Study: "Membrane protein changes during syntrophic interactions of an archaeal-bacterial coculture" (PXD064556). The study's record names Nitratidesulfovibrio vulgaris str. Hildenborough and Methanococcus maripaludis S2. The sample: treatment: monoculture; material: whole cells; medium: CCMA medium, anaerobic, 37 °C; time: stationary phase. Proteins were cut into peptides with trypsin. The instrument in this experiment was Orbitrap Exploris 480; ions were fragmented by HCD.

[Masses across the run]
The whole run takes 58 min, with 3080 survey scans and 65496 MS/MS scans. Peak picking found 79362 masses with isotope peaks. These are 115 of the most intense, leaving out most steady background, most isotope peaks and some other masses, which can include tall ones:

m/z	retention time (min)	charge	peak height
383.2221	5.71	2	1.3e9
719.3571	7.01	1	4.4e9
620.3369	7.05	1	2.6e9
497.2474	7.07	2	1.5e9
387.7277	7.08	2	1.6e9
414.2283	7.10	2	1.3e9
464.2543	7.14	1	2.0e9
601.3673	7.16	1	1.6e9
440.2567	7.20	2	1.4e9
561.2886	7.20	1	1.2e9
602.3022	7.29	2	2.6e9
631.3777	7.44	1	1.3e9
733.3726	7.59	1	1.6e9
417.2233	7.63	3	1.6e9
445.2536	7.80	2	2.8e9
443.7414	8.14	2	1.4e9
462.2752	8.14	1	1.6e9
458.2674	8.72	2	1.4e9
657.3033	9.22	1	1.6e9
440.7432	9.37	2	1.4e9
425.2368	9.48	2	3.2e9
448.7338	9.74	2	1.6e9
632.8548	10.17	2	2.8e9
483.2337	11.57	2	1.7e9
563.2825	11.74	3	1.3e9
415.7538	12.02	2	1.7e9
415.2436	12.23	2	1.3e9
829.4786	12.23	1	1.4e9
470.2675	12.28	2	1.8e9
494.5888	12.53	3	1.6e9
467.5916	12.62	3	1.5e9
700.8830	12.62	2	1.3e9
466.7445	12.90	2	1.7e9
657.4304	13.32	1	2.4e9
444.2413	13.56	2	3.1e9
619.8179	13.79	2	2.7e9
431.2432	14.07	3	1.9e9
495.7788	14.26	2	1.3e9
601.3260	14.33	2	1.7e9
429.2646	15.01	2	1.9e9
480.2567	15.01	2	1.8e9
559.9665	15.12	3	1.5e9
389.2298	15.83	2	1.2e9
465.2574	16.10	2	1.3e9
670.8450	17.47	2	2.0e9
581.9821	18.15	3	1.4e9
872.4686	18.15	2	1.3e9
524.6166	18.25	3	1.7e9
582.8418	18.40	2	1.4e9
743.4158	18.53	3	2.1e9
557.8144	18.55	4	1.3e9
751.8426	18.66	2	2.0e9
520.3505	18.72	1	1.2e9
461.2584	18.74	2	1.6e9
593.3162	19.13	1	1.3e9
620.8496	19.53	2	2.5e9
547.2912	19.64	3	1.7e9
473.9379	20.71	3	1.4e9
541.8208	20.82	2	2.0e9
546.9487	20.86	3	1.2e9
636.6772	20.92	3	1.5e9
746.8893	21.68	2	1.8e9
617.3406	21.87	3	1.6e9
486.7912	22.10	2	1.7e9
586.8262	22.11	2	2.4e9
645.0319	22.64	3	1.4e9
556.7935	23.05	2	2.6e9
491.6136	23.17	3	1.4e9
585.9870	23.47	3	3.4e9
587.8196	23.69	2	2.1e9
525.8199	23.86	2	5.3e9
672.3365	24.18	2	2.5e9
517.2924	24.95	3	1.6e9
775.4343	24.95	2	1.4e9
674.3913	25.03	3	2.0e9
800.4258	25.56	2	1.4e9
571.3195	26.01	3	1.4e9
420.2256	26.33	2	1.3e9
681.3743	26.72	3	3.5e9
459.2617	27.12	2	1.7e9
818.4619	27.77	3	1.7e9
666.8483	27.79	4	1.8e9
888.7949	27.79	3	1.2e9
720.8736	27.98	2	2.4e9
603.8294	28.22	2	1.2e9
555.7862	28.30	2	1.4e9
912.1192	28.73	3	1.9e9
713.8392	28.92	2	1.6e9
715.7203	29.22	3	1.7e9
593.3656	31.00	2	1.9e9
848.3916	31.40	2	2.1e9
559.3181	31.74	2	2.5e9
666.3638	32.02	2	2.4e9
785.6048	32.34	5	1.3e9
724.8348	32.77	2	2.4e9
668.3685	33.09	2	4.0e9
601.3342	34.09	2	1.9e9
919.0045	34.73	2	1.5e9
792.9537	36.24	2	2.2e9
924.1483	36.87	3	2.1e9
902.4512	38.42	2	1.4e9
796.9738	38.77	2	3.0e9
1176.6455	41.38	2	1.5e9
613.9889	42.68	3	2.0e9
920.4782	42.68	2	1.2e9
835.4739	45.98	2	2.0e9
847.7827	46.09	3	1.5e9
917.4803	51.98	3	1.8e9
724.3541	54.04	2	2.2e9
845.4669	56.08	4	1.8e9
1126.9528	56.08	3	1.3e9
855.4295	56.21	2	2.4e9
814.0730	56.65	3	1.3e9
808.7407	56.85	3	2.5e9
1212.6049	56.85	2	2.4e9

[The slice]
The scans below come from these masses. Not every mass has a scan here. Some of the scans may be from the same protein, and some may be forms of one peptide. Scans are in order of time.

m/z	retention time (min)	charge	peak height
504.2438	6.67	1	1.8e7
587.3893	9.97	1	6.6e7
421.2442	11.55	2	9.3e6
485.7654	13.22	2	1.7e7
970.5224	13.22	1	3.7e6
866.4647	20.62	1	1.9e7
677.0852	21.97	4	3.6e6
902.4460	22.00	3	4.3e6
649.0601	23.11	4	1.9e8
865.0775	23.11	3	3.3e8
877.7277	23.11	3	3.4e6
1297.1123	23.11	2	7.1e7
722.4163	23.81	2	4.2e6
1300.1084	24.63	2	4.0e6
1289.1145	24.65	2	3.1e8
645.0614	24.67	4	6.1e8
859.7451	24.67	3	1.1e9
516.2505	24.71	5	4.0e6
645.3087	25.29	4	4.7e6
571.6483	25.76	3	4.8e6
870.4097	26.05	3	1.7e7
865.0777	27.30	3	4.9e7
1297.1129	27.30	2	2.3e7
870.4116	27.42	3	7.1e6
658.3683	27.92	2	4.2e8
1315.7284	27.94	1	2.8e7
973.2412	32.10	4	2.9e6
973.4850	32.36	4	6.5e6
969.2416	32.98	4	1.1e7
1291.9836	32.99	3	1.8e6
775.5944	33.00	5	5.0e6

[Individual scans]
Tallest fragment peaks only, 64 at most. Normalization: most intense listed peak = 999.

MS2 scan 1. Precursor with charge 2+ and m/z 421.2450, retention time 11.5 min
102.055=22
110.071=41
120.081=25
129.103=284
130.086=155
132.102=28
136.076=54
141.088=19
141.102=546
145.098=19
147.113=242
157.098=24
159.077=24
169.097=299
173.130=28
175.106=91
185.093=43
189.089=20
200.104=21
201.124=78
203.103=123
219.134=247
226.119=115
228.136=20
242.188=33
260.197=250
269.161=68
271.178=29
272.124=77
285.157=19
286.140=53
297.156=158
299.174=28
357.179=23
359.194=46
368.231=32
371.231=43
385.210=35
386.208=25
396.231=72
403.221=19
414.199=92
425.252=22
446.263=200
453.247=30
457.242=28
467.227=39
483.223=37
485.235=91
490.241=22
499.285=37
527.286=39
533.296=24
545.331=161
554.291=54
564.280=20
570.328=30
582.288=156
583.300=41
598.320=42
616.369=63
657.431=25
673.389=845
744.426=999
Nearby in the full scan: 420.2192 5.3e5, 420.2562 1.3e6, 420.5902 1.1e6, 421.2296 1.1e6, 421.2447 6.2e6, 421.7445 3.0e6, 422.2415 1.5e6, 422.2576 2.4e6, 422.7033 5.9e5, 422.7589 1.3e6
Proposed peptide: PAGAVGEIK
Match confidence: 99%
Interpreted peaks: 744.426 is y8; 673.389 is y7; 141.102 is a2; 169.097 is b2; 129.103 is y1-H2O; 260.197 is y2; 147.113 is y1; 446.263 is y4; 545.331 is y5; 297.156 is b4; 582.288 is b7; 130.086 is y1-NH3; 226.119 is b3; 269.161 is a4; 616.369 is y6; 554.291 is a7; 286.140 is VGE internal; 371.231 is y3-H2O; 242.188 is y2-H2O; 453.247 is b6; 299.174 is AGAV internal; 157.098 is VG internal; 357.179 is AVGE internal; 102.055 is imm(E); 425.252 is a6; 200.104 is AGA internal; 228.136 is GAV internal; 564.280 is b7-H2O; 285.157 is GAVG internal

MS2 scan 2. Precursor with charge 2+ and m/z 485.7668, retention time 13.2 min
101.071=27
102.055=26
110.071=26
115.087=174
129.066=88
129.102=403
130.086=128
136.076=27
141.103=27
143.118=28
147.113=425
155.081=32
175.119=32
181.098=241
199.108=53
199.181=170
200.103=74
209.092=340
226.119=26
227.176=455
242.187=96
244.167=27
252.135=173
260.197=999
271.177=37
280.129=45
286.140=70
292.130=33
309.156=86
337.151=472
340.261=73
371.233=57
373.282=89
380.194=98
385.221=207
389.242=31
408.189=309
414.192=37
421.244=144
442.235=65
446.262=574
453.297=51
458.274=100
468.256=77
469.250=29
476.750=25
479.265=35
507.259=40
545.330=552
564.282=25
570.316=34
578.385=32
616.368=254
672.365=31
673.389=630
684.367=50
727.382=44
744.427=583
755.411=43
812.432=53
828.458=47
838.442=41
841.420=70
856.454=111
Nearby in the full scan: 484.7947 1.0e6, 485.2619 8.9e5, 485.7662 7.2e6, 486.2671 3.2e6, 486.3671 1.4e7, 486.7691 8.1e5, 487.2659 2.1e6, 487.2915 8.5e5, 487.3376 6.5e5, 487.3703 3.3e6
Against scan 1, the neutral mass is about 129.04 Da heavier. The peaks in common include scan 1's y1, y2, y4, y5, y6, y7 and y8.
Proposed peptide: EPAGAVGEIK
Match confidence: 99%
Interpreted peaks: 260.197 is y2; 673.389 is y7; 744.427 is y8; 446.262 is y4; 545.330 is y5; 337.151 is b4-H2O; 147.113 is y1; 129.102 is y1-H2O; 209.092 is b2-H2O; 408.189 is b5-H2O; 616.368 is y6; 421.244 is y9^2+; 130.086 is y1-NH3; 242.187 is y2-H2O; 129.066 is AG internal; 200.103 is AGA internal; 286.140 is VGE internal; 371.233 is y3-H2O; 199.108 is a2; 280.129 is b3-H2O; 507.259 is b6-H2O; 389.242 is y3; 101.071 is AG-CO internal; 102.055 is a1; 226.119 is PAG internal; 564.282 is b7-H2O

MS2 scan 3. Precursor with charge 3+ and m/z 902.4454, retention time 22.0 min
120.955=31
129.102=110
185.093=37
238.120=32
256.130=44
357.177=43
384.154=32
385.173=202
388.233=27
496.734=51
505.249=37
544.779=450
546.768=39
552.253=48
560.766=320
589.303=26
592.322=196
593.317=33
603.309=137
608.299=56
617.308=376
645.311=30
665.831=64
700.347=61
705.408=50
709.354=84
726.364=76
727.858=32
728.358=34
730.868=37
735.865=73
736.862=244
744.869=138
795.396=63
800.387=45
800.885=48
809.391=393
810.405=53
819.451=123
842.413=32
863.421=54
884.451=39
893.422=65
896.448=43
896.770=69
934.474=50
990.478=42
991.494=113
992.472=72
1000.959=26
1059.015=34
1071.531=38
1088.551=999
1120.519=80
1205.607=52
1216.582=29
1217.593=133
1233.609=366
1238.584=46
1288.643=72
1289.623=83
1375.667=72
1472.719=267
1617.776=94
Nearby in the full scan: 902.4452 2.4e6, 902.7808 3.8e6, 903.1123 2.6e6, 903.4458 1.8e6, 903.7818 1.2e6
Proposed peptide: KTVEMHHEQLPSAEPGDNIGFNVR
Match confidence: 99%
Interpreted peaks: 1088.551 is y10; 544.779 is y10^2+; 809.391 is b14^2+; 617.308 is b10^2+; 1233.609 is b10; 560.766 is b9^2+; 1472.719 is y14; 736.862 is y14^2+; 385.173 is PSAE internal; 592.322 is y5; 744.869 is b13^2+; 1217.593 is y11; 819.451 is y7; 991.494 is y9; 1617.776 is b14; 709.354 is b12^2+; 1120.519 is b9; 726.364 is b6; 735.865 is b13-H2O^2+; 1288.643 is y12; 992.472 is b8; 1375.667 is y13; 896.770 is precursor-NH3^3+; 665.831 is b11^2+; 700.347 is b12-H2O^2+; 608.299 is b10-H2O^2+; 863.421 is b7; 1205.607 is a10; 496.734 is b8^2+; 934.474 is y8; 705.408 is y6; 552.253 is b9-NH3^2+; 800.885 is b14-NH3^2+; 1238.584 is y22^2+; 800.387 is b14-H2O^2+; 256.130 is PSA internal; 896.448 is precursor-H2O^3+; 990.478 is y18^2+; 1071.531 is y10-NH3; 185.093 is PS internal; 1059.015 is y19^2+; 728.358 is y14-H2O^2+ isotope; 238.120 is PSA-H2O internal; 384.154 is PGDN internal; 727.858 is y14-H2O^2+; 1216.582 is b22^2+; 388.233 is y3; 589.303 is b5; 1000.959 is b18^2+

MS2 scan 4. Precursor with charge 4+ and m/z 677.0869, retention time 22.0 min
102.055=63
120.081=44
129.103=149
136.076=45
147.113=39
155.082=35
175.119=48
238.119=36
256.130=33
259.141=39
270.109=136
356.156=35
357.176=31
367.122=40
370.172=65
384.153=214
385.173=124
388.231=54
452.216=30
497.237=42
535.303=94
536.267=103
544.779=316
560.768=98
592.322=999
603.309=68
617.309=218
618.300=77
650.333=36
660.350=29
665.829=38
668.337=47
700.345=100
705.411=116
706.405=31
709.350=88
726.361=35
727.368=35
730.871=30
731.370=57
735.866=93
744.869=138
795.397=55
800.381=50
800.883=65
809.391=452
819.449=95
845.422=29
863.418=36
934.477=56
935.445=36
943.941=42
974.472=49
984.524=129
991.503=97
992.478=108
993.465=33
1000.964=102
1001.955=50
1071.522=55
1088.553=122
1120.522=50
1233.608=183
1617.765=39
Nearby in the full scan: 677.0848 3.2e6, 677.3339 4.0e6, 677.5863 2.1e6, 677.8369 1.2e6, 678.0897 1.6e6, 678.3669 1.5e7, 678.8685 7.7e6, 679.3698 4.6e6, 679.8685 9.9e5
Same neutral mass as scan 3, in a different charge state and at about the same time. Recurring here: scan 3's y3, y5, y6, y7, y8, y9, y10 and y10^2+.
Proposed peptide: KTVEMHHEQLPSAEPGDNIGFNVR
Match confidence: 99%
Interpreted peaks: 592.322 is y5; 809.391 is b14^2+; 544.779 is y10^2+; 617.309 is b10^2+; 384.153 is PGDN internal; 1233.608 is b10; 744.869 is b13^2+; 270.109 is PGD internal; 385.173 is PSAE internal; 1088.553 is y10; 705.411 is y6; 536.267 is y10-NH3^2+; 1000.964 is b18^2+; 700.345 is b12-H2O^2+; 560.768 is b9^2+; 991.503 is y9; 819.449 is y7; 535.303 is y4; 735.866 is b13-H2O^2+; 709.350 is b12^2+; 800.883 is b14-NH3^2+; 102.055 is imm(E); 934.477 is y8; 1071.522 is y10-NH3; 388.231 is y3; 800.381 is b14-H2O^2+; 1120.522 is b9; 974.472 is y9-NH3; 175.119 is y1; 120.081 is imm(F); 943.941 is b17^2+; 497.237 is PGDNI internal; 1617.765 is b14; 665.829 is b11^2+; 863.418 is b7; 238.119 is PSA-H2O internal; 155.082 is PG internal; 726.361 is b6; 256.130 is PSA internal

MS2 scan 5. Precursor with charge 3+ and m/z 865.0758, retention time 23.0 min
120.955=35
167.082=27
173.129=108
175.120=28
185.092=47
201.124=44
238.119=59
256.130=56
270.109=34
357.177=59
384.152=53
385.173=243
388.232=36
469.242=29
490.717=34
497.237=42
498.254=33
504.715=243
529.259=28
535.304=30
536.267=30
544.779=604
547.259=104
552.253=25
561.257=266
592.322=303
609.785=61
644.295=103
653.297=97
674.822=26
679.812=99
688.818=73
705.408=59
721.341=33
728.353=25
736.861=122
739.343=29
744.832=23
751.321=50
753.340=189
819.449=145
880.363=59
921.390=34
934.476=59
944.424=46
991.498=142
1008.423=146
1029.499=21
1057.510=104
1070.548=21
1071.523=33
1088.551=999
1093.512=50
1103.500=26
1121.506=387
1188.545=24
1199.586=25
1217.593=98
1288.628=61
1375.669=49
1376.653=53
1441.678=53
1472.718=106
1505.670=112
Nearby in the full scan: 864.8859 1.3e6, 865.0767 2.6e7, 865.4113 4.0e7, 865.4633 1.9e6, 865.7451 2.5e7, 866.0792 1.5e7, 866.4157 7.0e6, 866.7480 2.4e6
Against scan 3, the neutral mass is about 112.11 Da lighter. Recurring here: that scan's y9, y10, y10^2+, y11, y12, y13, y14 and y14^2+. Moved by the same mass, divided by the ion's charge: that scan's b7 to 751.321 (b6 here), b8 to 880.363 (b7 here), b9 to 1008.423 (b8 here), b9^2+ to 504.715 (b8^2+ here), b10 to 1121.506 (b9 here).
Proposed peptide: TVEM(+15.99)HHEQLPSAEPGDNIGFNVR
Match confidence: 99%
Interpreted peaks: 1088.551 is y10; 544.779 is y10^2+; 1121.506 is b9; 592.322 is y5; 561.257 is b9^2+; 504.715 is b8^2+; 385.173 is PSAE internal; 753.340 is b13^2+; 1008.423 is b8; 819.449 is y7; 991.498 is y9; 736.861 is y14^2+; 1505.670 is b13; 173.129 is a2; 1472.718 is y14; 1057.510 is b9-CH4SO; 644.295 is b11-H2O^2+; 679.812 is b12-H2O^2+; 1217.593 is y11; 653.297 is b11^2+; 688.818 is b12^2+; 609.785 is b10^2+; 1288.628 is y12; 880.363 is b7; 934.476 is y8; 705.408 is y6; 238.119 is PSA-H2O internal; 256.130 is PSA internal; 1441.678 is b13-CH4SO; 384.152 is PGDN internal; 751.321 is b6; 1093.512 is a9; 1375.669 is y13; 185.092 is PS internal; 944.424 is b8-CH4SO; 201.124 is b2; 497.237 is PGDNI internal; 388.232 is y3; 270.109 is PGD internal; 1071.523 is y10-NH3; 535.304 is y4; 536.267 is y10-NH3^2+; 175.120 is y1; 167.082 is PS-H2O internal; 1103.500 is b20^2+; 552.253 is b9-H2O^2+; 728.353 is y14-NH3^2+; 1199.586 is y11-H2O; 1188.545 is y21-NH3^2+; 744.832 is b13-NH3^2+; 1070.548 is y10-H2O

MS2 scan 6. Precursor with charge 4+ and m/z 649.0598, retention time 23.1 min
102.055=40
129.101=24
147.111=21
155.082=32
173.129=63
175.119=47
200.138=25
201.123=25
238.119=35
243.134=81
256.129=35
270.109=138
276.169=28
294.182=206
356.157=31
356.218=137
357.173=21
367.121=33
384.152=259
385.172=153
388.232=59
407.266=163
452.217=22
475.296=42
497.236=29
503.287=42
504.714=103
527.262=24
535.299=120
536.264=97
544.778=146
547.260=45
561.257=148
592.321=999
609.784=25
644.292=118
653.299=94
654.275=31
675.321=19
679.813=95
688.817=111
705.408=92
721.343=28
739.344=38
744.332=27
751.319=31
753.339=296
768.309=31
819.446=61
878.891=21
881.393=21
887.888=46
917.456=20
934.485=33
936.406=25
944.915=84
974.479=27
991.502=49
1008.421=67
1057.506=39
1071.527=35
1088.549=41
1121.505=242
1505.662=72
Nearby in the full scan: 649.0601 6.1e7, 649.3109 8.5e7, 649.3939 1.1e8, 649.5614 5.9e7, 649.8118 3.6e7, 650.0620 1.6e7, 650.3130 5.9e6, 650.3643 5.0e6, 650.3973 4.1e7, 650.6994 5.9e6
The same neutral mass as scan 5, in a different charge state and at about the same time. Shared peaks include scan 5's y3, y4, y5, y6, y7, y9, y10 and y10^2+.
Proposed peptide: TVEM(+15.99)HHEQLPSAEPGDNIGFNVR
Match confidence: 99%
Interpreted peaks: 592.321 is y5; 753.339 is b13^2+; 384.152 is PGDN internal; 1121.505 is b9; 385.172 is PSAE internal; 561.257 is b9^2+; 544.778 is y10^2+; 270.109 is PGD internal; 535.299 is y4; 644.292 is b11-H2O^2+; 688.817 is b12^2+; 504.714 is b8^2+; 536.264 is y10-NH3^2+; 679.813 is b12-H2O^2+; 653.299 is b11^2+; 705.408 is y6; 944.915 is b17^2+; 1505.662 is b13; 1008.421 is b8; 173.129 is a2; 819.446 is y7; 388.232 is y3; 991.502 is y9; 175.119 is y1; 887.888 is b16^2+; 1088.549 is y10; 102.055 is imm(E); 1057.506 is b9-CH4SO; 1071.527 is y10-NH3; 238.119 is PSA-H2O internal; 256.129 is PSA internal; 155.082 is PG internal; 751.319 is b6; 497.236 is PGDNI internal; 974.479 is y9-NH3; 744.332 is b13-H2O^2+; 936.406 is b17-NH3^2+; 201.123 is b2; 609.784 is b10^2+; 878.891 is b16-H2O^2+; 917.456 is y8-NH3

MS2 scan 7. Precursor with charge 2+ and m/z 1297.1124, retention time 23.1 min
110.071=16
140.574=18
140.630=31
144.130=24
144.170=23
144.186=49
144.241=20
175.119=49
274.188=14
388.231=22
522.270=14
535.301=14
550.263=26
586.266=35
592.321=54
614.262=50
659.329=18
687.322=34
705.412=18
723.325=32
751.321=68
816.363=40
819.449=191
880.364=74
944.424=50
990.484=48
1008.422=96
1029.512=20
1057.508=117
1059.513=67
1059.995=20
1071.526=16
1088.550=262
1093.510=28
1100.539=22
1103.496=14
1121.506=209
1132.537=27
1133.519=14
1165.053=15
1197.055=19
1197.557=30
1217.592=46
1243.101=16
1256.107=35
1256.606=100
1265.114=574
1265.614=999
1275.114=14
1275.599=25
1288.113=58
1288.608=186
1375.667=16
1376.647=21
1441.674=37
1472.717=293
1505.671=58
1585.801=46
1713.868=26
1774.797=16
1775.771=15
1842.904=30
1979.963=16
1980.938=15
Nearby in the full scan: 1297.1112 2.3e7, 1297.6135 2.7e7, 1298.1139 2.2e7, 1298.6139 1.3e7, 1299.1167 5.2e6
Same neutral mass as scan 6, in a different charge state and at about the same time. The peaks in common include that scan's b13, y1, y3, y4, y5, y6, y7 and y10.
Proposed peptide: TVEM(+15.99)HHEQLPSAEPGDNIGFNVR
Match confidence: 99%
Interpreted peaks: 1265.614 is precursor-CH4SO^2+ isotope; 1265.114 is precursor-CH4SO^2+; 1472.717 is y14; 1088.550 is y10; 1121.506 is b9; 819.449 is y7; 1057.508 is b9-CH4SO; 1008.422 is b8; 880.364 is b7; 751.321 is b6; 1288.113 is precursor-H2O^2+; 1505.671 is b13; 592.321 is y5; 944.424 is b8-CH4SO; 614.262 is b5; 175.119 is y1; 990.484 is y18^2+; 1217.592 is y11; 1585.801 is y15; 816.363 is b7-CH4SO; 1441.674 is b13-CH4SO; 586.266 is a5; 687.322 is b6-CH4SO; 723.325 is a6; 1197.557 is y21^2+ isotope; 1842.904 is y17; 1093.510 is a9; 1132.537 is y20^2+; 550.263 is b5-CH4SO; 1713.868 is y16; 1100.539 is y20-CH4SO^2+; 388.231 is y3; 1197.055 is y21^2+; 705.412 is y6; 1071.526 is y10-NH3; 1979.963 is y18; 1375.667 is y13; 110.071 is imm(H); 1165.053 is y21-CH4SO^2+; 1103.496 is b20^2+; 274.188 is y2; 535.301 is y4

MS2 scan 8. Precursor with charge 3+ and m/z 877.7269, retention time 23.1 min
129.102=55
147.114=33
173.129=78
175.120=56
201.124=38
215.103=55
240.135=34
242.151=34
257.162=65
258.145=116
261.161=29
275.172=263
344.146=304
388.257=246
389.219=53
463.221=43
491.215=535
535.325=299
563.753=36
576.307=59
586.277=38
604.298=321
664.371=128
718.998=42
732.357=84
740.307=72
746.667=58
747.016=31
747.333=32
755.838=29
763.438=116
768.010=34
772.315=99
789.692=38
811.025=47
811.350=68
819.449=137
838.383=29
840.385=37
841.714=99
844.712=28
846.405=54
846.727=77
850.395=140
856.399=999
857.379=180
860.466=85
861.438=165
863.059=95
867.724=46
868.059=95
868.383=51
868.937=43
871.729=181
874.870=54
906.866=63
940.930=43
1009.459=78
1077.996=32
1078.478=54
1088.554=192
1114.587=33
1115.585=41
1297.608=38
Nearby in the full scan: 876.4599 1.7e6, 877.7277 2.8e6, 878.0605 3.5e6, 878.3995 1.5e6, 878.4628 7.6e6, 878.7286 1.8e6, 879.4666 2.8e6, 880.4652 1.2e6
Proposed peptide: TVEM(+15.99)HHEQLPSAEPGDNIGFNVR with a calcium ion in place of two protons (+37.947 Da) (unlocalised)
Match confidence: 35%
Alternatives: TVEMH(+15.99)HEQLPSAEPGDNIGFNVR and a calcium ion in place of two protons (+37.947 Da), position not fixed by the fragments, probability 5%
Interpreted peaks for the leading candidate: 856.399 is precursor-CH4SO^3+; 1088.554 is y10; 871.729 is precursor-H2O^3+; 819.449 is y7; 772.315 is b13^2+; 1009.459 is y18^2+; 173.129 is a2; 257.162 is y2-NH3; 906.866 is b16^2+; 175.120 is y1; 811.025 is y21^3+; 940.930 is y17^2+; 201.124 is b2; 768.010 is y20^3+; 1077.996 is y19^2+; 755.838 is y14^2+

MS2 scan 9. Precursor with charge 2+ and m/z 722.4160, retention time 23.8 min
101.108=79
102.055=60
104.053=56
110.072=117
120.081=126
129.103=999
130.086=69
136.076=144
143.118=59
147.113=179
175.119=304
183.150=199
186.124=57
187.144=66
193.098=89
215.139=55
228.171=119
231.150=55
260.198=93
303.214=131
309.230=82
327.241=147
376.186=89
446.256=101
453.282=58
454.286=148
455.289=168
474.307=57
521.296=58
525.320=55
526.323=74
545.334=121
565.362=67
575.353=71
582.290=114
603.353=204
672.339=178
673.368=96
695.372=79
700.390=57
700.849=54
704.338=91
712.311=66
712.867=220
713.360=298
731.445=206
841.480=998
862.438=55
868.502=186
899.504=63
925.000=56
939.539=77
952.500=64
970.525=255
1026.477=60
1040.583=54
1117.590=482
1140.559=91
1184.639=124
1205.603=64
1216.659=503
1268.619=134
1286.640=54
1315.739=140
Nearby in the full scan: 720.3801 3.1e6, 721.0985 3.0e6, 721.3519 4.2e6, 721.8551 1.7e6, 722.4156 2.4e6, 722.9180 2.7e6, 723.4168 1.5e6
Against scan 2, the neutral mass is about 473.30 Da heavier. The peaks in common include scan 2's y1, y2, y4 and y5.
Proposed peptide: KVVFEPAGAVGEIK
Match confidence: 99%
Interpreted peaks: 129.103 is y1-H2O; 841.480 is y9; 1216.659 is y12; 1117.590 is y11; 970.525 is y10; 603.353 is b5; 147.113 is y1; 327.241 is b3; 1315.739 is y13; 120.081 is imm(F); 1184.639 is b12; 545.334 is y5; 228.171 is b2; 446.256 is y4; 260.198 is y2; 376.186 is VFE internal; 309.230 is b3-H2O; 101.108 is a1; 575.353 is a5; 130.086 is y1-NH3; 952.500 is y10-H2O; 899.504 is b9; 102.055 is imm(E); 474.307 is b4

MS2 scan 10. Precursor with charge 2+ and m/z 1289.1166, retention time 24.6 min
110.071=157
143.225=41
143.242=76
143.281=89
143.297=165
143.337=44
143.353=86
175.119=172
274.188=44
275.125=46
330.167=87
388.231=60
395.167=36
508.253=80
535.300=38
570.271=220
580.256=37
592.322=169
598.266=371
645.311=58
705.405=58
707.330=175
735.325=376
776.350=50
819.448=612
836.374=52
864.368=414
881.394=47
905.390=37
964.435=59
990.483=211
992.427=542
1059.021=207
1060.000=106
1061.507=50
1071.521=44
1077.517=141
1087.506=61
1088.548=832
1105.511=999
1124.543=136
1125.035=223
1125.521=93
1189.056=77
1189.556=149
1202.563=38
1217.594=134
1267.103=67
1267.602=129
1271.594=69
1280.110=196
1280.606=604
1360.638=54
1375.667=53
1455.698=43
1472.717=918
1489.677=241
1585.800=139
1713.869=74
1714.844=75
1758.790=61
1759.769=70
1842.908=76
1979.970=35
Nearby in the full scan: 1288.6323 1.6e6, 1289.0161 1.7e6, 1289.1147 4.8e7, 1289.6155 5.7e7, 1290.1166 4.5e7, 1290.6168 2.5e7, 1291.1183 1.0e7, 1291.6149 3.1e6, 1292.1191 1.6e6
Against scan 5, the neutral mass is about 15.99 Da lighter. Shared peaks include that scan's y4, y5, y6, y7, y10, y11, y13 and y14. Moved by the same mass: scan 5's b6 to 735.325, b7 to 864.368, b8 to 992.427, b9 to 1105.511, b13 to 1489.677.
Proposed peptide: TVEMHHEQLPSAEPGDNIGFNVR
Match confidence: 99%
Interpreted peaks: 1105.511 is b9; 1472.717 is y14; 1088.548 is y10; 819.448 is y7; 1280.606 is precursor-NH3^2+; 992.427 is b8; 864.368 is b7; 735.325 is b6; 598.266 is b5; 1489.677 is b13; 1125.035 is y20^2+ isotope; 570.271 is a5; 990.483 is y18^2+; 1059.021 is y19^2+; 1280.110 is precursor-H2O^2+; 707.330 is a6; 175.119 is y1; 592.322 is y5; 110.071 is imm(H); 1189.556 is y21^2+ isotope; 1077.517 is a9; 1585.800 is y15; 1124.543 is y20^2+; 1217.594 is y11; 330.167 is b3; 508.253 is HEQL internal; 1189.056 is y21^2+; 1842.908 is y17; 1713.869 is y16; 1271.594 is b11-H2O; 1087.506 is b9-H2O; 1758.790 is b16; 388.231 is y3; 964.435 is a8; 705.405 is y6; 1360.638 is b12; 1375.667 is y13; 836.374 is a7; 275.125 is HH internal; 1071.521 is y10-NH3; 274.188 is y2; 1455.698 is y14-NH3; 1202.563 is b10; 535.300 is y4; 580.256 is b5-H2O; 395.167 is HEQ internal; 1979.970 is y18

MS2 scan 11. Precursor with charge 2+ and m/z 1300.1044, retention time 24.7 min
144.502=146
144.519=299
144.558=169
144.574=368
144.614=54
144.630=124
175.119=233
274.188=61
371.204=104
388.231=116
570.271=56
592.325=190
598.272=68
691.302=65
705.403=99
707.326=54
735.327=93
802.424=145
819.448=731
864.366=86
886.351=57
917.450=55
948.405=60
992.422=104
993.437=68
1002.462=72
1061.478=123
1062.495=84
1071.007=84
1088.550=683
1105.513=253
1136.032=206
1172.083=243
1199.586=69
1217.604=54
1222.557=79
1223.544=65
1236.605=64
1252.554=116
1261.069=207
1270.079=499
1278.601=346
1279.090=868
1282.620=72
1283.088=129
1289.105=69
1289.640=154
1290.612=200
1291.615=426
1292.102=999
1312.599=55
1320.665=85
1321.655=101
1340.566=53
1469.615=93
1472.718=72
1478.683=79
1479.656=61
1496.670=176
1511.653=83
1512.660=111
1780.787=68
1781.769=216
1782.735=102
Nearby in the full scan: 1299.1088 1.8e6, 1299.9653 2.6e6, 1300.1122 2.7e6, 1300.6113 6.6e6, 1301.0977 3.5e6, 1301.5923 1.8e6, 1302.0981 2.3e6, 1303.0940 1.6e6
Compared with scan 10, this peptide measures about 21.98 Da heavier. Recurring here: scan 10's y2, y3, y5, y6, y7, y10, y11 and y14. Shifted by that mass: scan 10's b7 to 886.351, b13 to 1511.653.
Proposed peptide: TVEMHHEQLPSAEPGDNIGFNVR, carrying a sodium ion in place of a proton (+21.982 Da) at an undetermined site
Match confidence: 90%
Interpreted peaks: 819.448 is y7; 1088.550 is y10; 175.119 is y1; 592.325 is y5; 802.424 is y7-NH3; 388.231 is y3; 1512.660 is b13 isotope; 371.204 is y3-NH3; 705.403 is y6; 735.327 is b6; 1511.653 is b13; 1472.718 is y14; 1199.586 is y11-H2O; 598.272 is b5; 274.188 is y2; 886.351 is b7; 570.271 is a5; 917.450 is y8-NH3; 1217.604 is y11

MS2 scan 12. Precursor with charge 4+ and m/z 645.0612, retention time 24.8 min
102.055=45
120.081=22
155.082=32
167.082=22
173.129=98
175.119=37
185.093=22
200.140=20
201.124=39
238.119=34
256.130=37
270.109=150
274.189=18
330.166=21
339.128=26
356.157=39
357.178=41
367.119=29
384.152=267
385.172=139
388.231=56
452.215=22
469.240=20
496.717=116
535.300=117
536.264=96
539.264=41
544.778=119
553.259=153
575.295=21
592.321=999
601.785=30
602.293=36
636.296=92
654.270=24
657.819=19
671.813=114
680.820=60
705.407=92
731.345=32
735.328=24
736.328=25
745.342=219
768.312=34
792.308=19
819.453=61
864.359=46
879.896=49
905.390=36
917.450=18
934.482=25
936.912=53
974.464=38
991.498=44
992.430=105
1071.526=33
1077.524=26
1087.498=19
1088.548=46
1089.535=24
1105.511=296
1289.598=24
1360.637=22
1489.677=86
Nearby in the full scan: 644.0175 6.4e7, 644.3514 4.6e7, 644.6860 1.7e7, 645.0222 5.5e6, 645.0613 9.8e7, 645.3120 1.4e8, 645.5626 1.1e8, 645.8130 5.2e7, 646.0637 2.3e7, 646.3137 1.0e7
The same neutral mass as scan 10, at another charge and at about the same time. Shared peaks include that scan's y1, y2, y3, y4, y5, y6, y7 and y10.
Proposed peptide: TVEMHHEQLPSAEPGDNIGFNVR
Match confidence: 99%
Interpreted peaks: 592.321 is y5; 1105.511 is b9; 384.152 is PGDN internal; 745.342 is b13^2+; 553.259 is b9^2+; 270.109 is PGD internal; 385.172 is PSAE internal; 544.778 is y10^2+; 535.300 is y4; 496.717 is b8^2+; 671.813 is b12-H2O^2+; 992.430 is b8; 173.129 is a2; 536.264 is y10-NH3^2+; 705.407 is y6; 636.296 is b11-H2O^2+; 1489.677 is b13; 819.453 is y7; 680.820 is b12^2+; 388.231 is y3; 936.912 is b17^2+; 879.896 is b16^2+; 864.359 is b7; 1088.548 is y10; 102.055 is imm(E); 991.498 is y9; 201.124 is b2; 974.464 is y9-NH3; 175.119 is y1; 256.130 is PSA internal; 238.119 is PSA-H2O internal; 1071.526 is y10-NH3; 155.082 is PG internal; 601.785 is b10^2+; 736.328 is b13-H2O^2+; 934.482 is y8; 1289.598 is b11; 735.328 is b6; 185.093 is PS internal; 120.081 is imm(F); 1360.637 is b12; 167.082 is PS-H2O internal; 575.295 is y5-NH3; 330.166 is b3; 1087.498 is b9-H2O; 274.189 is y2; 917.450 is y8-NH3

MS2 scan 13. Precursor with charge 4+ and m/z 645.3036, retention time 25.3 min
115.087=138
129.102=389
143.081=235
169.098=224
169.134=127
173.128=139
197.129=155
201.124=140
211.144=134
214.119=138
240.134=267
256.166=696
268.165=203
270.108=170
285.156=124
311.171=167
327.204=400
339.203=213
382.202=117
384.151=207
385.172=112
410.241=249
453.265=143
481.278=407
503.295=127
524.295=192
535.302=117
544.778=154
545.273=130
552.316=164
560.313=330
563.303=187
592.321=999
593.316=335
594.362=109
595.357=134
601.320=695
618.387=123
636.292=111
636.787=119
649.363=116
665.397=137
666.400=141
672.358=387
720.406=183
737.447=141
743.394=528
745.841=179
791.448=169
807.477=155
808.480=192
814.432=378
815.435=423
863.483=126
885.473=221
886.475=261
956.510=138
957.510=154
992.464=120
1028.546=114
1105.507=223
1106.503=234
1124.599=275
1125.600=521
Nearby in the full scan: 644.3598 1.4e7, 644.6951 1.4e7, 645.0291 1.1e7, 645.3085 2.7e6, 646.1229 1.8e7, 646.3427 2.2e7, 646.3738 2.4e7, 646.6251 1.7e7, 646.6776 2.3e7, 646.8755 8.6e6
Proposed peptide: TVEMHHEQ(+0.98)LPSAEPGDNIGFNVR
Match confidence: 35%
Alternatives: TVEMHHEQLPSAEPGDN(+0.98)IGFNVR, probability 5%
Interpreted peaks for the leading candidate: 592.321 is y5; 1106.503 is b9; 745.841 is b13^2+; 544.778 is y10^2+; 201.124 is b2; 173.128 is a2; 636.787 is b11-H2O^2+; 535.302 is y4

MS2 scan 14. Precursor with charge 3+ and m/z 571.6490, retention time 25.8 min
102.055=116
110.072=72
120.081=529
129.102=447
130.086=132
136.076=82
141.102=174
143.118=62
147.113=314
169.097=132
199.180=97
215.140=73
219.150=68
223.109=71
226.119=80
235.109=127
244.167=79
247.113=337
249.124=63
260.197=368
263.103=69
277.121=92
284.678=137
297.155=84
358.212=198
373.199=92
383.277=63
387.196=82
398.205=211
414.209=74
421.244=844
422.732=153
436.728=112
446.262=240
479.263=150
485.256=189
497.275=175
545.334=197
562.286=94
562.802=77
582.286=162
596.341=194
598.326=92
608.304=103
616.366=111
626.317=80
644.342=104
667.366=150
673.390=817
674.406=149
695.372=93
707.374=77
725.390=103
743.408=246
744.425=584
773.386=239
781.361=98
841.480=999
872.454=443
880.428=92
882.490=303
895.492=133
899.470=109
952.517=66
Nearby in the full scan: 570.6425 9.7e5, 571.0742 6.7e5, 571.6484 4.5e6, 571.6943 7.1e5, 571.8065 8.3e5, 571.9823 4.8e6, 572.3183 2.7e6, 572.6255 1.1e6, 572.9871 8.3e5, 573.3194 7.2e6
Relative to scan 9, the neutral mass is about 269.11 Da heavier. Shared peaks include that scan's y1, y2, y4, y5 and y9. Shifted by that mass: that scan's b2 to 497.275 (b5 here), b3 to 596.341 (b6 here), b4 to 743.408 (b7 here), b5 to 872.454 (b8 here).
Proposed peptide: PGDKVVFEPAGAVGEIK
Match confidence: 99%
Interpreted peaks: 841.480 is y9; 421.244 is y9^2+; 673.390 is y7; 744.425 is y8; 120.081 is imm(F); 129.102 is y1-H2O; 872.454 is b8; 260.197 is y2; 147.113 is y1; 743.408 is b7; 446.262 is y4; 398.205 is b4; 545.334 is y5; 596.341 is b6; 485.256 is b9^2+; 497.275 is b5; 141.102 is PA-CO internal; 479.263 is b5-H2O; 130.086 is y1-NH3; 169.097 is PA internal; 102.055 is imm(E); 436.728 is b8^2+; 616.366 is y6; 277.121 is FE internal; 297.155 is PAGA internal; 226.119 is PAG internal; 952.517 is y10-H2O; 249.124 is FE-CO internal

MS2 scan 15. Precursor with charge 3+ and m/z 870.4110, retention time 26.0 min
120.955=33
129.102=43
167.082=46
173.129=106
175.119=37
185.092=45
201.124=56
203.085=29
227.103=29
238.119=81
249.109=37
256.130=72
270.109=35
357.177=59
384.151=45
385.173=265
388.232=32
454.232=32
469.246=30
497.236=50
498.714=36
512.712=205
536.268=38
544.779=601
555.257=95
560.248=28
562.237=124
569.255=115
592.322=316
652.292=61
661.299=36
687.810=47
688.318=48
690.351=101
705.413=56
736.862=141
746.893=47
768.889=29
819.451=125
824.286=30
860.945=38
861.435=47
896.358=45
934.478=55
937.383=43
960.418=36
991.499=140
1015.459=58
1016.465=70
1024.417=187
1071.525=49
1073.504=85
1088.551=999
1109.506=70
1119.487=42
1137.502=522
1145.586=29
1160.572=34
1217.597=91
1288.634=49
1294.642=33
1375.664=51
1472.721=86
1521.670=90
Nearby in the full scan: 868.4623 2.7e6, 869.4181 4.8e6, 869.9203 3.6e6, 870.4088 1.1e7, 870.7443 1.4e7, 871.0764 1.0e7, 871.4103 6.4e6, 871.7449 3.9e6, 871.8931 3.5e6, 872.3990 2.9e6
Proposed peptide: TVEM(+15.99)H(+15.99)HEQLPSAEPGDNIGFNVR
Match confidence: 30%
Alternatives: TVEM(+15.99)HH(+15.99)EQLPSAEPGDNIGFNVR, probability 30%; TVEMH(+15.99)H(+15.99)EQLPSAEPGDNIGFNVR, probability 10%
Interpreted peaks for the leading candidate: 1088.551 is y10; 544.779 is y10^2+; 1137.502 is b9; 592.322 is y5; 385.173 is PSAE internal; 512.712 is b8^2+; 1024.417 is b8; 736.862 is y14^2+; 991.499 is y9; 819.451 is y7; 569.255 is b9^2+; 173.129 is a2; 1217.597 is y11; 1521.670 is b13; 1472.721 is y14; 1073.504 is b9-CH4SO; 238.119 is PSA-H2O internal; 256.130 is PSA internal; 1109.506 is a9; 652.292 is b11-H2O^2+; 705.413 is y6; 201.124 is b2; 934.478 is y8; 1375.664 is y13; 497.236 is PGDNI internal; 1288.634 is y12; 1071.525 is y10-NH3; 687.810 is b12-H2O^2+; 167.082 is PS-H2O internal; 896.358 is b7; 384.151 is PGDN internal; 185.092 is PS internal; 1119.487 is b9-H2O; 536.268 is y10-NH3^2+; 175.119 is y1; 960.418 is b8-CH4SO; 661.299 is b11^2+; 270.109 is PGD internal; 388.232 is y3; 227.103 is EP internal; 560.248 is b9-H2O^2+

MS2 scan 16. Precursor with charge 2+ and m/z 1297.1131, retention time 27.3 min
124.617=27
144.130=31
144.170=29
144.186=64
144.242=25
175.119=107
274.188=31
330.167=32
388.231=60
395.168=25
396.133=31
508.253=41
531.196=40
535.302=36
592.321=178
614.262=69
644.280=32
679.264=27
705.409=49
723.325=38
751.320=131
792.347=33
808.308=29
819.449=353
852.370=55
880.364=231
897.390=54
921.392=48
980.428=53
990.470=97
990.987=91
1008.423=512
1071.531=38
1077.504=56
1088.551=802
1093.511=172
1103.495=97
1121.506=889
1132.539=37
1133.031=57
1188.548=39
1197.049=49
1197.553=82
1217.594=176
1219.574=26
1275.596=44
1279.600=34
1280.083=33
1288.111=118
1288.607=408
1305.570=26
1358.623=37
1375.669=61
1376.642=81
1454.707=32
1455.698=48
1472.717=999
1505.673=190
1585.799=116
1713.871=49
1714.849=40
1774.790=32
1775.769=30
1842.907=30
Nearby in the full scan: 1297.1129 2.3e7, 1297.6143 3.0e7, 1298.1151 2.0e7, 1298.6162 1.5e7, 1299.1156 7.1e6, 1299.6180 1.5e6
The same precursor as scan 7, but 4 min later. Recurring here: scan 7's y11, y13, y14, y15, y16, y17, y20^2+ and y21^2+.
Proposed peptide: TVEM(+15.99)HHEQLPSAEPGDNIGFNVR
Match confidence: 99%
Interpreted peaks: 1472.717 is y14; 1121.506 is b9; 1088.551 is y10; 1008.423 is b8; 819.449 is y7; 880.364 is b7; 1505.673 is b13; 592.321 is y5; 1217.594 is y11; 1093.511 is a9; 751.320 is b6; 1288.111 is precursor-H2O^2+; 1585.799 is y15; 175.119 is y1; 1103.495 is b20^2+; 1197.553 is y21^2+ isotope; 1376.642 is b12; 614.262 is b5; 1375.669 is y13; 388.231 is y3; 1133.031 is y20^2+ isotope; 852.370 is a7; 980.428 is a8; 705.409 is y6; 1713.871 is y16; 1197.049 is y21^2+; 1455.698 is y14-NH3; 508.253 is HEQL internal; 1188.548 is y21-NH3^2+; 1071.531 is y10-NH3; 723.325 is a6; 1132.539 is y20^2+; 1358.623 is b12-H2O; 535.302 is y4; 1454.707 is y14-H2O; 330.167 is b3; 274.188 is y2; 1842.907 is y17; 395.168 is HEQ internal

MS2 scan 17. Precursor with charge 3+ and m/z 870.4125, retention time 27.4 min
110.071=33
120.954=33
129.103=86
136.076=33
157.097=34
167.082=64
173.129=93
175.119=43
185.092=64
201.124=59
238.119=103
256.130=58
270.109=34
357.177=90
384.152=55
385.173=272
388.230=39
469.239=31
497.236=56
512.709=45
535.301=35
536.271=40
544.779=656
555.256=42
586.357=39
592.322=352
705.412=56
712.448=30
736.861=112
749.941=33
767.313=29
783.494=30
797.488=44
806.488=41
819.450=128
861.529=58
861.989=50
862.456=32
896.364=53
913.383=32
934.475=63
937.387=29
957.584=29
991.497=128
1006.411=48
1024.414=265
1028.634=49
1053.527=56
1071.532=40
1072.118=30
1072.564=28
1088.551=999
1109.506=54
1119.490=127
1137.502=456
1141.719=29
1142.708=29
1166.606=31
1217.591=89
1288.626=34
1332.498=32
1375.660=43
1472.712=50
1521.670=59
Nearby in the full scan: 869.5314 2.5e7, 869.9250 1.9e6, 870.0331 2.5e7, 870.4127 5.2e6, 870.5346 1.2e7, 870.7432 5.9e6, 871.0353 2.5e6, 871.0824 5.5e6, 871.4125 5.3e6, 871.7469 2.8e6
Proposed peptide: TVEM(+15.99)H(+15.99)HEQLPSAEPGDNIGFNVR
Match confidence: 30%
Alternatives: TVEM(+15.99)HH(+15.99)EQLPSAEPGDNIGFNVR, probability 30%; TVEMH(+15.99)H(+15.99)EQLPSAEPGDNIGFNVR, probability 10%
Interpreted peaks for the leading candidate: 1088.551 is y10; 544.779 is y10^2+; 1137.502 is b9; 592.322 is y5; 385.173 is PSAE internal; 1024.414 is b8; 819.450 is y7; 991.497 is y9; 1119.490 is b9-H2O; 736.861 is y14^2+; 238.119 is PSA-H2O internal; 173.129 is a2; 1217.591 is y11; 185.092 is PS internal; 167.082 is PS-H2O internal; 934.475 is y8; 1521.670 is b13; 201.124 is b2; 256.130 is PSA internal; 497.236 is PGDNI internal; 705.412 is y6; 384.152 is PGDN internal; 1109.506 is a9; 896.364 is b7; 1472.712 is y14; 1006.411 is b8-H2O; 512.709 is b8^2+; 175.119 is y1; 1375.660 is y13; 536.271 is y10-NH3^2+; 1071.532 is y10-NH3; 388.230 is y3; 535.301 is y4; 157.097 is PS-CO internal; 270.109 is PGD internal; 1288.626 is y12; 110.071 is imm(H); 767.313 is b6

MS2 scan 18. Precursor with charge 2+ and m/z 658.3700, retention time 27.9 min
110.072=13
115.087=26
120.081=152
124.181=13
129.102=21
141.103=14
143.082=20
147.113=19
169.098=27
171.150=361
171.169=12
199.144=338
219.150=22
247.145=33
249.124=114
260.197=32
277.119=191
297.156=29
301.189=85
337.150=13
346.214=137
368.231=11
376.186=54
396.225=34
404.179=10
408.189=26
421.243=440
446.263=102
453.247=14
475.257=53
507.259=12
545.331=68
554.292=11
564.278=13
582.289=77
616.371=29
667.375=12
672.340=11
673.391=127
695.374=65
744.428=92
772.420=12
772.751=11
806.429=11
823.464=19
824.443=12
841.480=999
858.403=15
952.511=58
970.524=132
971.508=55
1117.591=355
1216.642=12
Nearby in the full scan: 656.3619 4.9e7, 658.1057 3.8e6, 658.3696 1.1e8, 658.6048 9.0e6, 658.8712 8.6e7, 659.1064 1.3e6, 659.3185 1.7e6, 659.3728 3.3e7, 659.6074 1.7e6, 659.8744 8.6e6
Compared with scan 9, the neutral mass is about 128.09 Da lighter. Shared peaks include scan 9's y1, y2, y4, y5, y9, y10 and y11. Moved by the same mass: scan 9's b3 to 199.144 (b2 here), b4 to 346.214 (b3 here), b5 to 475.257 (b4 here).
Proposed peptide: VVFEPAGAVGEIK
Match confidence: 99%
Interpreted peaks: 841.480 is y9; 421.243 is y9^2+; 171.150 is a2; 1117.591 is y11; 199.144 is b2; 277.119 is FE internal; 120.081 is imm(F); 346.214 is b3; 970.524 is y10; 673.391 is y7; 249.124 is FE-CO internal; 446.263 is y4; 744.428 is y8; 545.331 is y5; 952.511 is y10-H2O; 376.186 is VFE internal; 475.257 is b4; 396.225 is PAGAV internal; 247.145 is VF internal; 260.197 is y2; 616.371 is y6; 297.156 is PAGA internal; 169.098 is PA internal; 219.150 is VF-CO internal; 129.102 is y1-H2O; 147.113 is y1; 823.464 is y9-H2O; 453.247 is PAGAVG internal; 141.103 is PA-CO internal

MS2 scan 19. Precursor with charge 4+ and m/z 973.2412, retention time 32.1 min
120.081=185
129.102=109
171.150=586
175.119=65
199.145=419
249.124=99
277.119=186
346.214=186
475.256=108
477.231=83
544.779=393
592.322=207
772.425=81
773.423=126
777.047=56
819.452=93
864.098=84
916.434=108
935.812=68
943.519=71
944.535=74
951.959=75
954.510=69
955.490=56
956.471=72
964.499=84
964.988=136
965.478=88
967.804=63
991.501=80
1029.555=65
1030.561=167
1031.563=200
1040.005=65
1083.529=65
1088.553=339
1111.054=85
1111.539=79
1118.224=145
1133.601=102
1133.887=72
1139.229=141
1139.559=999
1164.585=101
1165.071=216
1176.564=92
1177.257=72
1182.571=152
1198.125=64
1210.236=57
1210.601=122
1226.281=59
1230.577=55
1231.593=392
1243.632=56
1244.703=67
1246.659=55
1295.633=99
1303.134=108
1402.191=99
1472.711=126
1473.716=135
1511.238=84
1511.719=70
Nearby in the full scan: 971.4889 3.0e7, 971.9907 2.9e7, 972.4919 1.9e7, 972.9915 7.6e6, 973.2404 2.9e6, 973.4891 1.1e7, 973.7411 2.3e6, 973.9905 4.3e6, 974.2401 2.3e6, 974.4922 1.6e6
Relative to scan 16, the neutral mass is about 1296.72 Da heavier. Shared peaks include scan 16's y1, y5, y7, y10 and y14.
Proposed peptide: VVFEPAGAVGEIKTVEM(+15.99)HHEQLPSAEPGDNIGFNVR
Match confidence: 90%
Interpreted peaks: 171.150 is a2; 199.145 is b2; 544.779 is y10^2+; 1088.553 is y10; 592.322 is y5; 346.214 is b3; 120.081 is imm(F); 1139.229 is y32^3+; 1473.716 is y26-NH3^2+; 1472.711 is y14; 475.256 is b4; 819.452 is y7; 991.501 is y9; 175.119 is y1

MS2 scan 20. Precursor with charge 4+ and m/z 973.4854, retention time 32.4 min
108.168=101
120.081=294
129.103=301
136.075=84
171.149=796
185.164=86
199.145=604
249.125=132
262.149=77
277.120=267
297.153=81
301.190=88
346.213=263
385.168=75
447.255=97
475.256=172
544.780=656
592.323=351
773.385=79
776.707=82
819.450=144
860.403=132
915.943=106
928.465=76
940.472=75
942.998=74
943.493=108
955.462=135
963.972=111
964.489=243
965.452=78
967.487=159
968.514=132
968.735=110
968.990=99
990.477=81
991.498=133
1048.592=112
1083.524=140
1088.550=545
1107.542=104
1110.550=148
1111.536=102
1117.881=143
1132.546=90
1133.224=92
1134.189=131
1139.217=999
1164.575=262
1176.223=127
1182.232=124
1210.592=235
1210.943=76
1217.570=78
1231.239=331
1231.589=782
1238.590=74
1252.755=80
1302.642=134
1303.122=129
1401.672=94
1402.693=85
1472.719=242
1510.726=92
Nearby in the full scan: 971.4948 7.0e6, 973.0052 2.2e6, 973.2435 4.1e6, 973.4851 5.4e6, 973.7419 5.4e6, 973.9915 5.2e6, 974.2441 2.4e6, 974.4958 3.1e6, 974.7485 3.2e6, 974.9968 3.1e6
Proposed peptide: VVFEPAGAVGEIKTVEM(+15.99)HHEQLPSAEPGDNIGFNVR at M+1
Match confidence: 35%
Alternatives: VVFEPAGAVGEIKTVEMH(+15.99)HEQLPSAEPGDNIGFNVR at M+1, probability 30%; VVFEP(+15.99)AGAVGEIKTVEMHHEQLPSAEPGDNIGFNVR at M+1, probability 15%; VVFEPAGAVGEIKTVEMHH(+15.99)EQLPSAEPGDNIGFNVR at M+1, probability 10%
Interpreted peaks for the leading candidate: 1139.217 is y32^3+; 171.149 is a2; 544.780 is y10^2+; 199.145 is b2; 1088.550 is y10; 592.323 is y5; 120.081 is imm(F); 277.120 is FE internal; 346.213 is b3; 1472.719 is y14; 475.256 is b4; 819.450 is y7; 991.498 is y9; 249.125 is FE-CO internal; 1182.232 is y33^3+; 968.735 is precursor-H2O^4+; 968.990 is precursor-NH3^4+; 1510.726 is y27^2+; 1132.546 is y20^2+; 990.477 is y18^2+

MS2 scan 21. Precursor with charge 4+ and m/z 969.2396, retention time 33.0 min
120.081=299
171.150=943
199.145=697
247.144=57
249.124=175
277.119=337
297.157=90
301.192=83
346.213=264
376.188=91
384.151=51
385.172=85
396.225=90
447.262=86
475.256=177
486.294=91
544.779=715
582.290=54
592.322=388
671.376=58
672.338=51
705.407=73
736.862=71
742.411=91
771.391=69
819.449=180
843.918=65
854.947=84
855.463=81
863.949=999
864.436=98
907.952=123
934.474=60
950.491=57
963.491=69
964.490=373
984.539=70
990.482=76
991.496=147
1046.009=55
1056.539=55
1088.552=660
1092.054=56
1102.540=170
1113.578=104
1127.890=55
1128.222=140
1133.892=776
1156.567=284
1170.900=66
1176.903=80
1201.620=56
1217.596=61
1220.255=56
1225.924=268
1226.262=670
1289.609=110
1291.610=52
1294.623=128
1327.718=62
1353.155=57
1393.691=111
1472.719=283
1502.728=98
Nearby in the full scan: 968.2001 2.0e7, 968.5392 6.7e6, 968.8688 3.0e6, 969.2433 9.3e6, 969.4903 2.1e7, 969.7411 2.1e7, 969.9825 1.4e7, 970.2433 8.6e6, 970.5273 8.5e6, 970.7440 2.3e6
Against scan 19, the neutral mass is about 16.01 Da lighter. The peaks in common include scan 19's b3, b4, y5, y7, y9, y10, y10^2+ and y14. Moved by the same mass, divided by the ion's charge: that scan's y32^3+ to 1133.892.
Proposed peptide: VVFEPAGAVGEIKTVEMHHEQLPSAEPGDNIGFNVR
Match confidence: 90%
Interpreted peaks: 171.150 is a2; 1133.892 is y32^3+; 544.779 is y10^2+; 199.145 is b2; 1226.262 is y34^3+ isotope; 1088.552 is y10; 592.322 is y5; 277.119 is FE internal; 120.081 is imm(F); 1472.719 is y14; 1225.924 is y34^3+; 346.213 is b3; 819.449 is y7; 475.256 is b4; 249.124 is FE-CO internal; 991.496 is y9; 1393.691 is b26^2+; 1502.728 is y27^2+; 376.188 is VFE internal; 396.225 is PAGAV internal; 297.157 is PAGA internal; 447.262 is a4; 385.172 is PSAE internal; 1176.903 is y33^3+; 990.482 is y18^2+; 705.407 is y6; 736.862 is y14^2+; 1217.596 is y11; 934.474 is y8; 1353.155 is y24^2+; 247.144 is VF internal; 1201.620 is b22^2+; 1056.539 is b11; 384.151 is PGDN internal
Probable second peptide in the scan: IVPNSTTLEEIAANPEIK (2+), giving 486.294 is y4; 671.376 is y6; 742.411 is y7; 984.539 is y9; 1113.578 is y10; 1327.718 is y12

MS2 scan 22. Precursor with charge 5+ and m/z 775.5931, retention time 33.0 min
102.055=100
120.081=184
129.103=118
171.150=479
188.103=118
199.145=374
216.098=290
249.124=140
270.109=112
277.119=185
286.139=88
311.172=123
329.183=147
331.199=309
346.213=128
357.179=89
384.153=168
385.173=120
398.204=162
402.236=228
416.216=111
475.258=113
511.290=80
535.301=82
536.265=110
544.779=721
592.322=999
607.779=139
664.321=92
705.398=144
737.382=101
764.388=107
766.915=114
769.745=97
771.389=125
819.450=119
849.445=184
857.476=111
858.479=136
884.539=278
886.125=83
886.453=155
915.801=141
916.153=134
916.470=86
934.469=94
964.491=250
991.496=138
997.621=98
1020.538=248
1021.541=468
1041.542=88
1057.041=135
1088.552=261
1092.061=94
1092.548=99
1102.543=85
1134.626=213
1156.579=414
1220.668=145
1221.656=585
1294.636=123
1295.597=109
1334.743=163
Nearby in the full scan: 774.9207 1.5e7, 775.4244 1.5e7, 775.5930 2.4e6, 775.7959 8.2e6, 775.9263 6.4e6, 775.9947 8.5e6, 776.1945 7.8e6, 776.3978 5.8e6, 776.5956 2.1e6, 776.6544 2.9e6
The same neutral mass as scan 21, at another charge and at about the same time. Shared peaks include scan 21's b3, b4, y5, y7, y8, y9, y10 and y10^2+.
Proposed peptide: VVFEPAGAVGEIKTVEMHHEQLPSAEPGDNIGFNVR
Match confidence: 90%
Interpreted peaks: 592.322 is y5; 544.779 is y10^2+; 171.150 is a2; 199.145 is b2; 1088.552 is y10; 120.081 is imm(F); 384.153 is PGDN internal; 886.453 is b25^3+; 991.496 is y9; 346.213 is b3; 385.173 is PSAE internal; 819.450 is y7; 475.258 is b4; 270.109 is PGD internal; 536.265 is y10-NH3^2+; 102.055 is imm(E); 934.469 is y8; 357.179 is AVGE internal; 286.139 is VGE internal; 916.470 is y8-H2O; 535.301 is y4
Probable second peptide in the scan: NTLSIYNDIIAPSK (2+), giving 216.098 is b2; 329.183 is b3; 331.199 is y3; 402.236 is y4; 416.216 is b4; 857.476 is y8; 1020.538 is y9

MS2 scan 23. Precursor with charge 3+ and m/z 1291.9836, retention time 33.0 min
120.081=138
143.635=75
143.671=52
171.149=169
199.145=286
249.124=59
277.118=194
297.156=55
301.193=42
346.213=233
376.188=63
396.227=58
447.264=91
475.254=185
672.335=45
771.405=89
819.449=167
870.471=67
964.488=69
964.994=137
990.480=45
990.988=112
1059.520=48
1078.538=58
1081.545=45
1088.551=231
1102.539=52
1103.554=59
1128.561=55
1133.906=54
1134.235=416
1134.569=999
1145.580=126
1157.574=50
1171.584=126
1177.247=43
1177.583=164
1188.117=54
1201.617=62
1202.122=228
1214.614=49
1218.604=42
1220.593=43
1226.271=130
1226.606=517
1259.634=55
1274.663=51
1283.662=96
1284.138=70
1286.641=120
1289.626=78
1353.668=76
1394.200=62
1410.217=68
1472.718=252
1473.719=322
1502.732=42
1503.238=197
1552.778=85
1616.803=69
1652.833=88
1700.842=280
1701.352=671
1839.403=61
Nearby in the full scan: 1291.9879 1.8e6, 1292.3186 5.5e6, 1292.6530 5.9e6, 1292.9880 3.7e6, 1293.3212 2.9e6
Same neutral mass as scan 22, in a different charge state and at about the same time. Shared peaks include that scan's b2, b3, b4, y7 and y10.
Proposed peptide: VVFEPAGAVGEIKTVEMHHEQLPSAEPGDNIGFNVR
Match confidence: 90%
Interpreted peaks: 1473.719 is y14 isotope; 199.145 is b2; 1472.718 is y14; 346.213 is b3; 1088.551 is y10; 475.254 is b4; 171.149 is a2; 819.449 is y7; 120.081 is imm(F); 447.264 is a4; 771.405 is b8; 870.471 is b9; 376.188 is VFE internal; 1201.617 is b22^2+; 396.227 is PAGAV internal; 297.156 is PAGA internal; 990.480 is y18^2+; 1502.732 is y27^2+

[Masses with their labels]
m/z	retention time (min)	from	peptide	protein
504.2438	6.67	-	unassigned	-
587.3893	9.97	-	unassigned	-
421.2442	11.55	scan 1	PAGAVGEIK	tuf
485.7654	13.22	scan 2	EPAGAVGEIK	tuf
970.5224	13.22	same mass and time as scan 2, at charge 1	EPAGAVGEIK	tuf
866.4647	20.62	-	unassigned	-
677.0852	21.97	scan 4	KTVEMHHEQLPSAEPGDNIGFNVR	tuf
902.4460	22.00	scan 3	KTVEMHHEQLPSAEPGDNIGFNVR	tuf
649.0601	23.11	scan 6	TVEM(+15.99)HHEQLPSAEPGDNIGFNVR	tuf
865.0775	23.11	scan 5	TVEM(+15.99)HHEQLPSAEPGDNIGFNVR	tuf
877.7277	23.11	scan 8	TVEM(+15.99)HHEQLPSAEPGDNIGFNVR with a calcium ion in place of two protons (+37.947 Da); the site is not settled (only a guess)	tuf, if the peptide is right
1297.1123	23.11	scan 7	TVEM(+15.99)HHEQLPSAEPGDNIGFNVR	tuf
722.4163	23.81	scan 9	KVVFEPAGAVGEIK	tuf
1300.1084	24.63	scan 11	TVEMHHEQLPSAEPGDNIGFNVR and a sodium ion in place of a proton (+21.982 Da), position not fixed by the fragments	tuf
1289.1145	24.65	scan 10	TVEMHHEQLPSAEPGDNIGFNVR	tuf
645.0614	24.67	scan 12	TVEMHHEQLPSAEPGDNIGFNVR	tuf
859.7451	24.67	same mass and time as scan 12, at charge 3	TVEMHHEQLPSAEPGDNIGFNVR	tuf
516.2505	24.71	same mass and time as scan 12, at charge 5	TVEMHHEQLPSAEPGDNIGFNVR	tuf
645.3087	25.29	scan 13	TVEMHHEQ(+0.98)LPSAEPGDNIGFNVR (only a guess)	tuf, if the peptide is right
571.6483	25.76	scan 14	PGDKVVFEPAGAVGEIK	tuf
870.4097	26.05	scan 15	TVEM(+15.99)H(+15.99)HEQLPSAEPGDNIGFNVR (only a guess)	tuf, if the peptide is right
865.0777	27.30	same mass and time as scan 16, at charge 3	TVEM(+15.99)HHEQLPSAEPGDNIGFNVR	tuf
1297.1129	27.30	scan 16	TVEM(+15.99)HHEQLPSAEPGDNIGFNVR	tuf
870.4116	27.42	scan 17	TVEM(+15.99)H(+15.99)HEQLPSAEPGDNIGFNVR (only a guess)	tuf, if the peptide is right
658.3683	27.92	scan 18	VVFEPAGAVGEIK	tuf
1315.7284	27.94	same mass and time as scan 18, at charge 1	VVFEPAGAVGEIK	tuf
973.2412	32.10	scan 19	VVFEPAGAVGEIKTVEM(+15.99)HHEQLPSAEPGDNIGFNVR	tuf
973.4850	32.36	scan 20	VVFEPAGAVGEIKTVEM(+15.99)HHEQLPSAEPGDNIGFNVR at M+1 (site uncertain)	tuf
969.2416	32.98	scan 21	VVFEPAGAVGEIKTVEMHHEQLPSAEPGDNIGFNVR	tuf
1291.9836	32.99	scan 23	VVFEPAGAVGEIKTVEMHHEQLPSAEPGDNIGFNVR	tuf
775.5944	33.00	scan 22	VVFEPAGAVGEIKTVEMHHEQLPSAEPGDNIGFNVR	tuf

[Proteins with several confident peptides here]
- Scans 1, 2, 3, 4, 5, 6, 7, 9, 10, 11, 12, 14, 16, 18, 19, 20, 21, 22 and 23: 8 peptides of Elongation factor 1-alpha (tuf, Q6LXI1). These scans cover residues 257-296 of its 428 residues. Scans 8, 13, 15 and 17 may belong here too.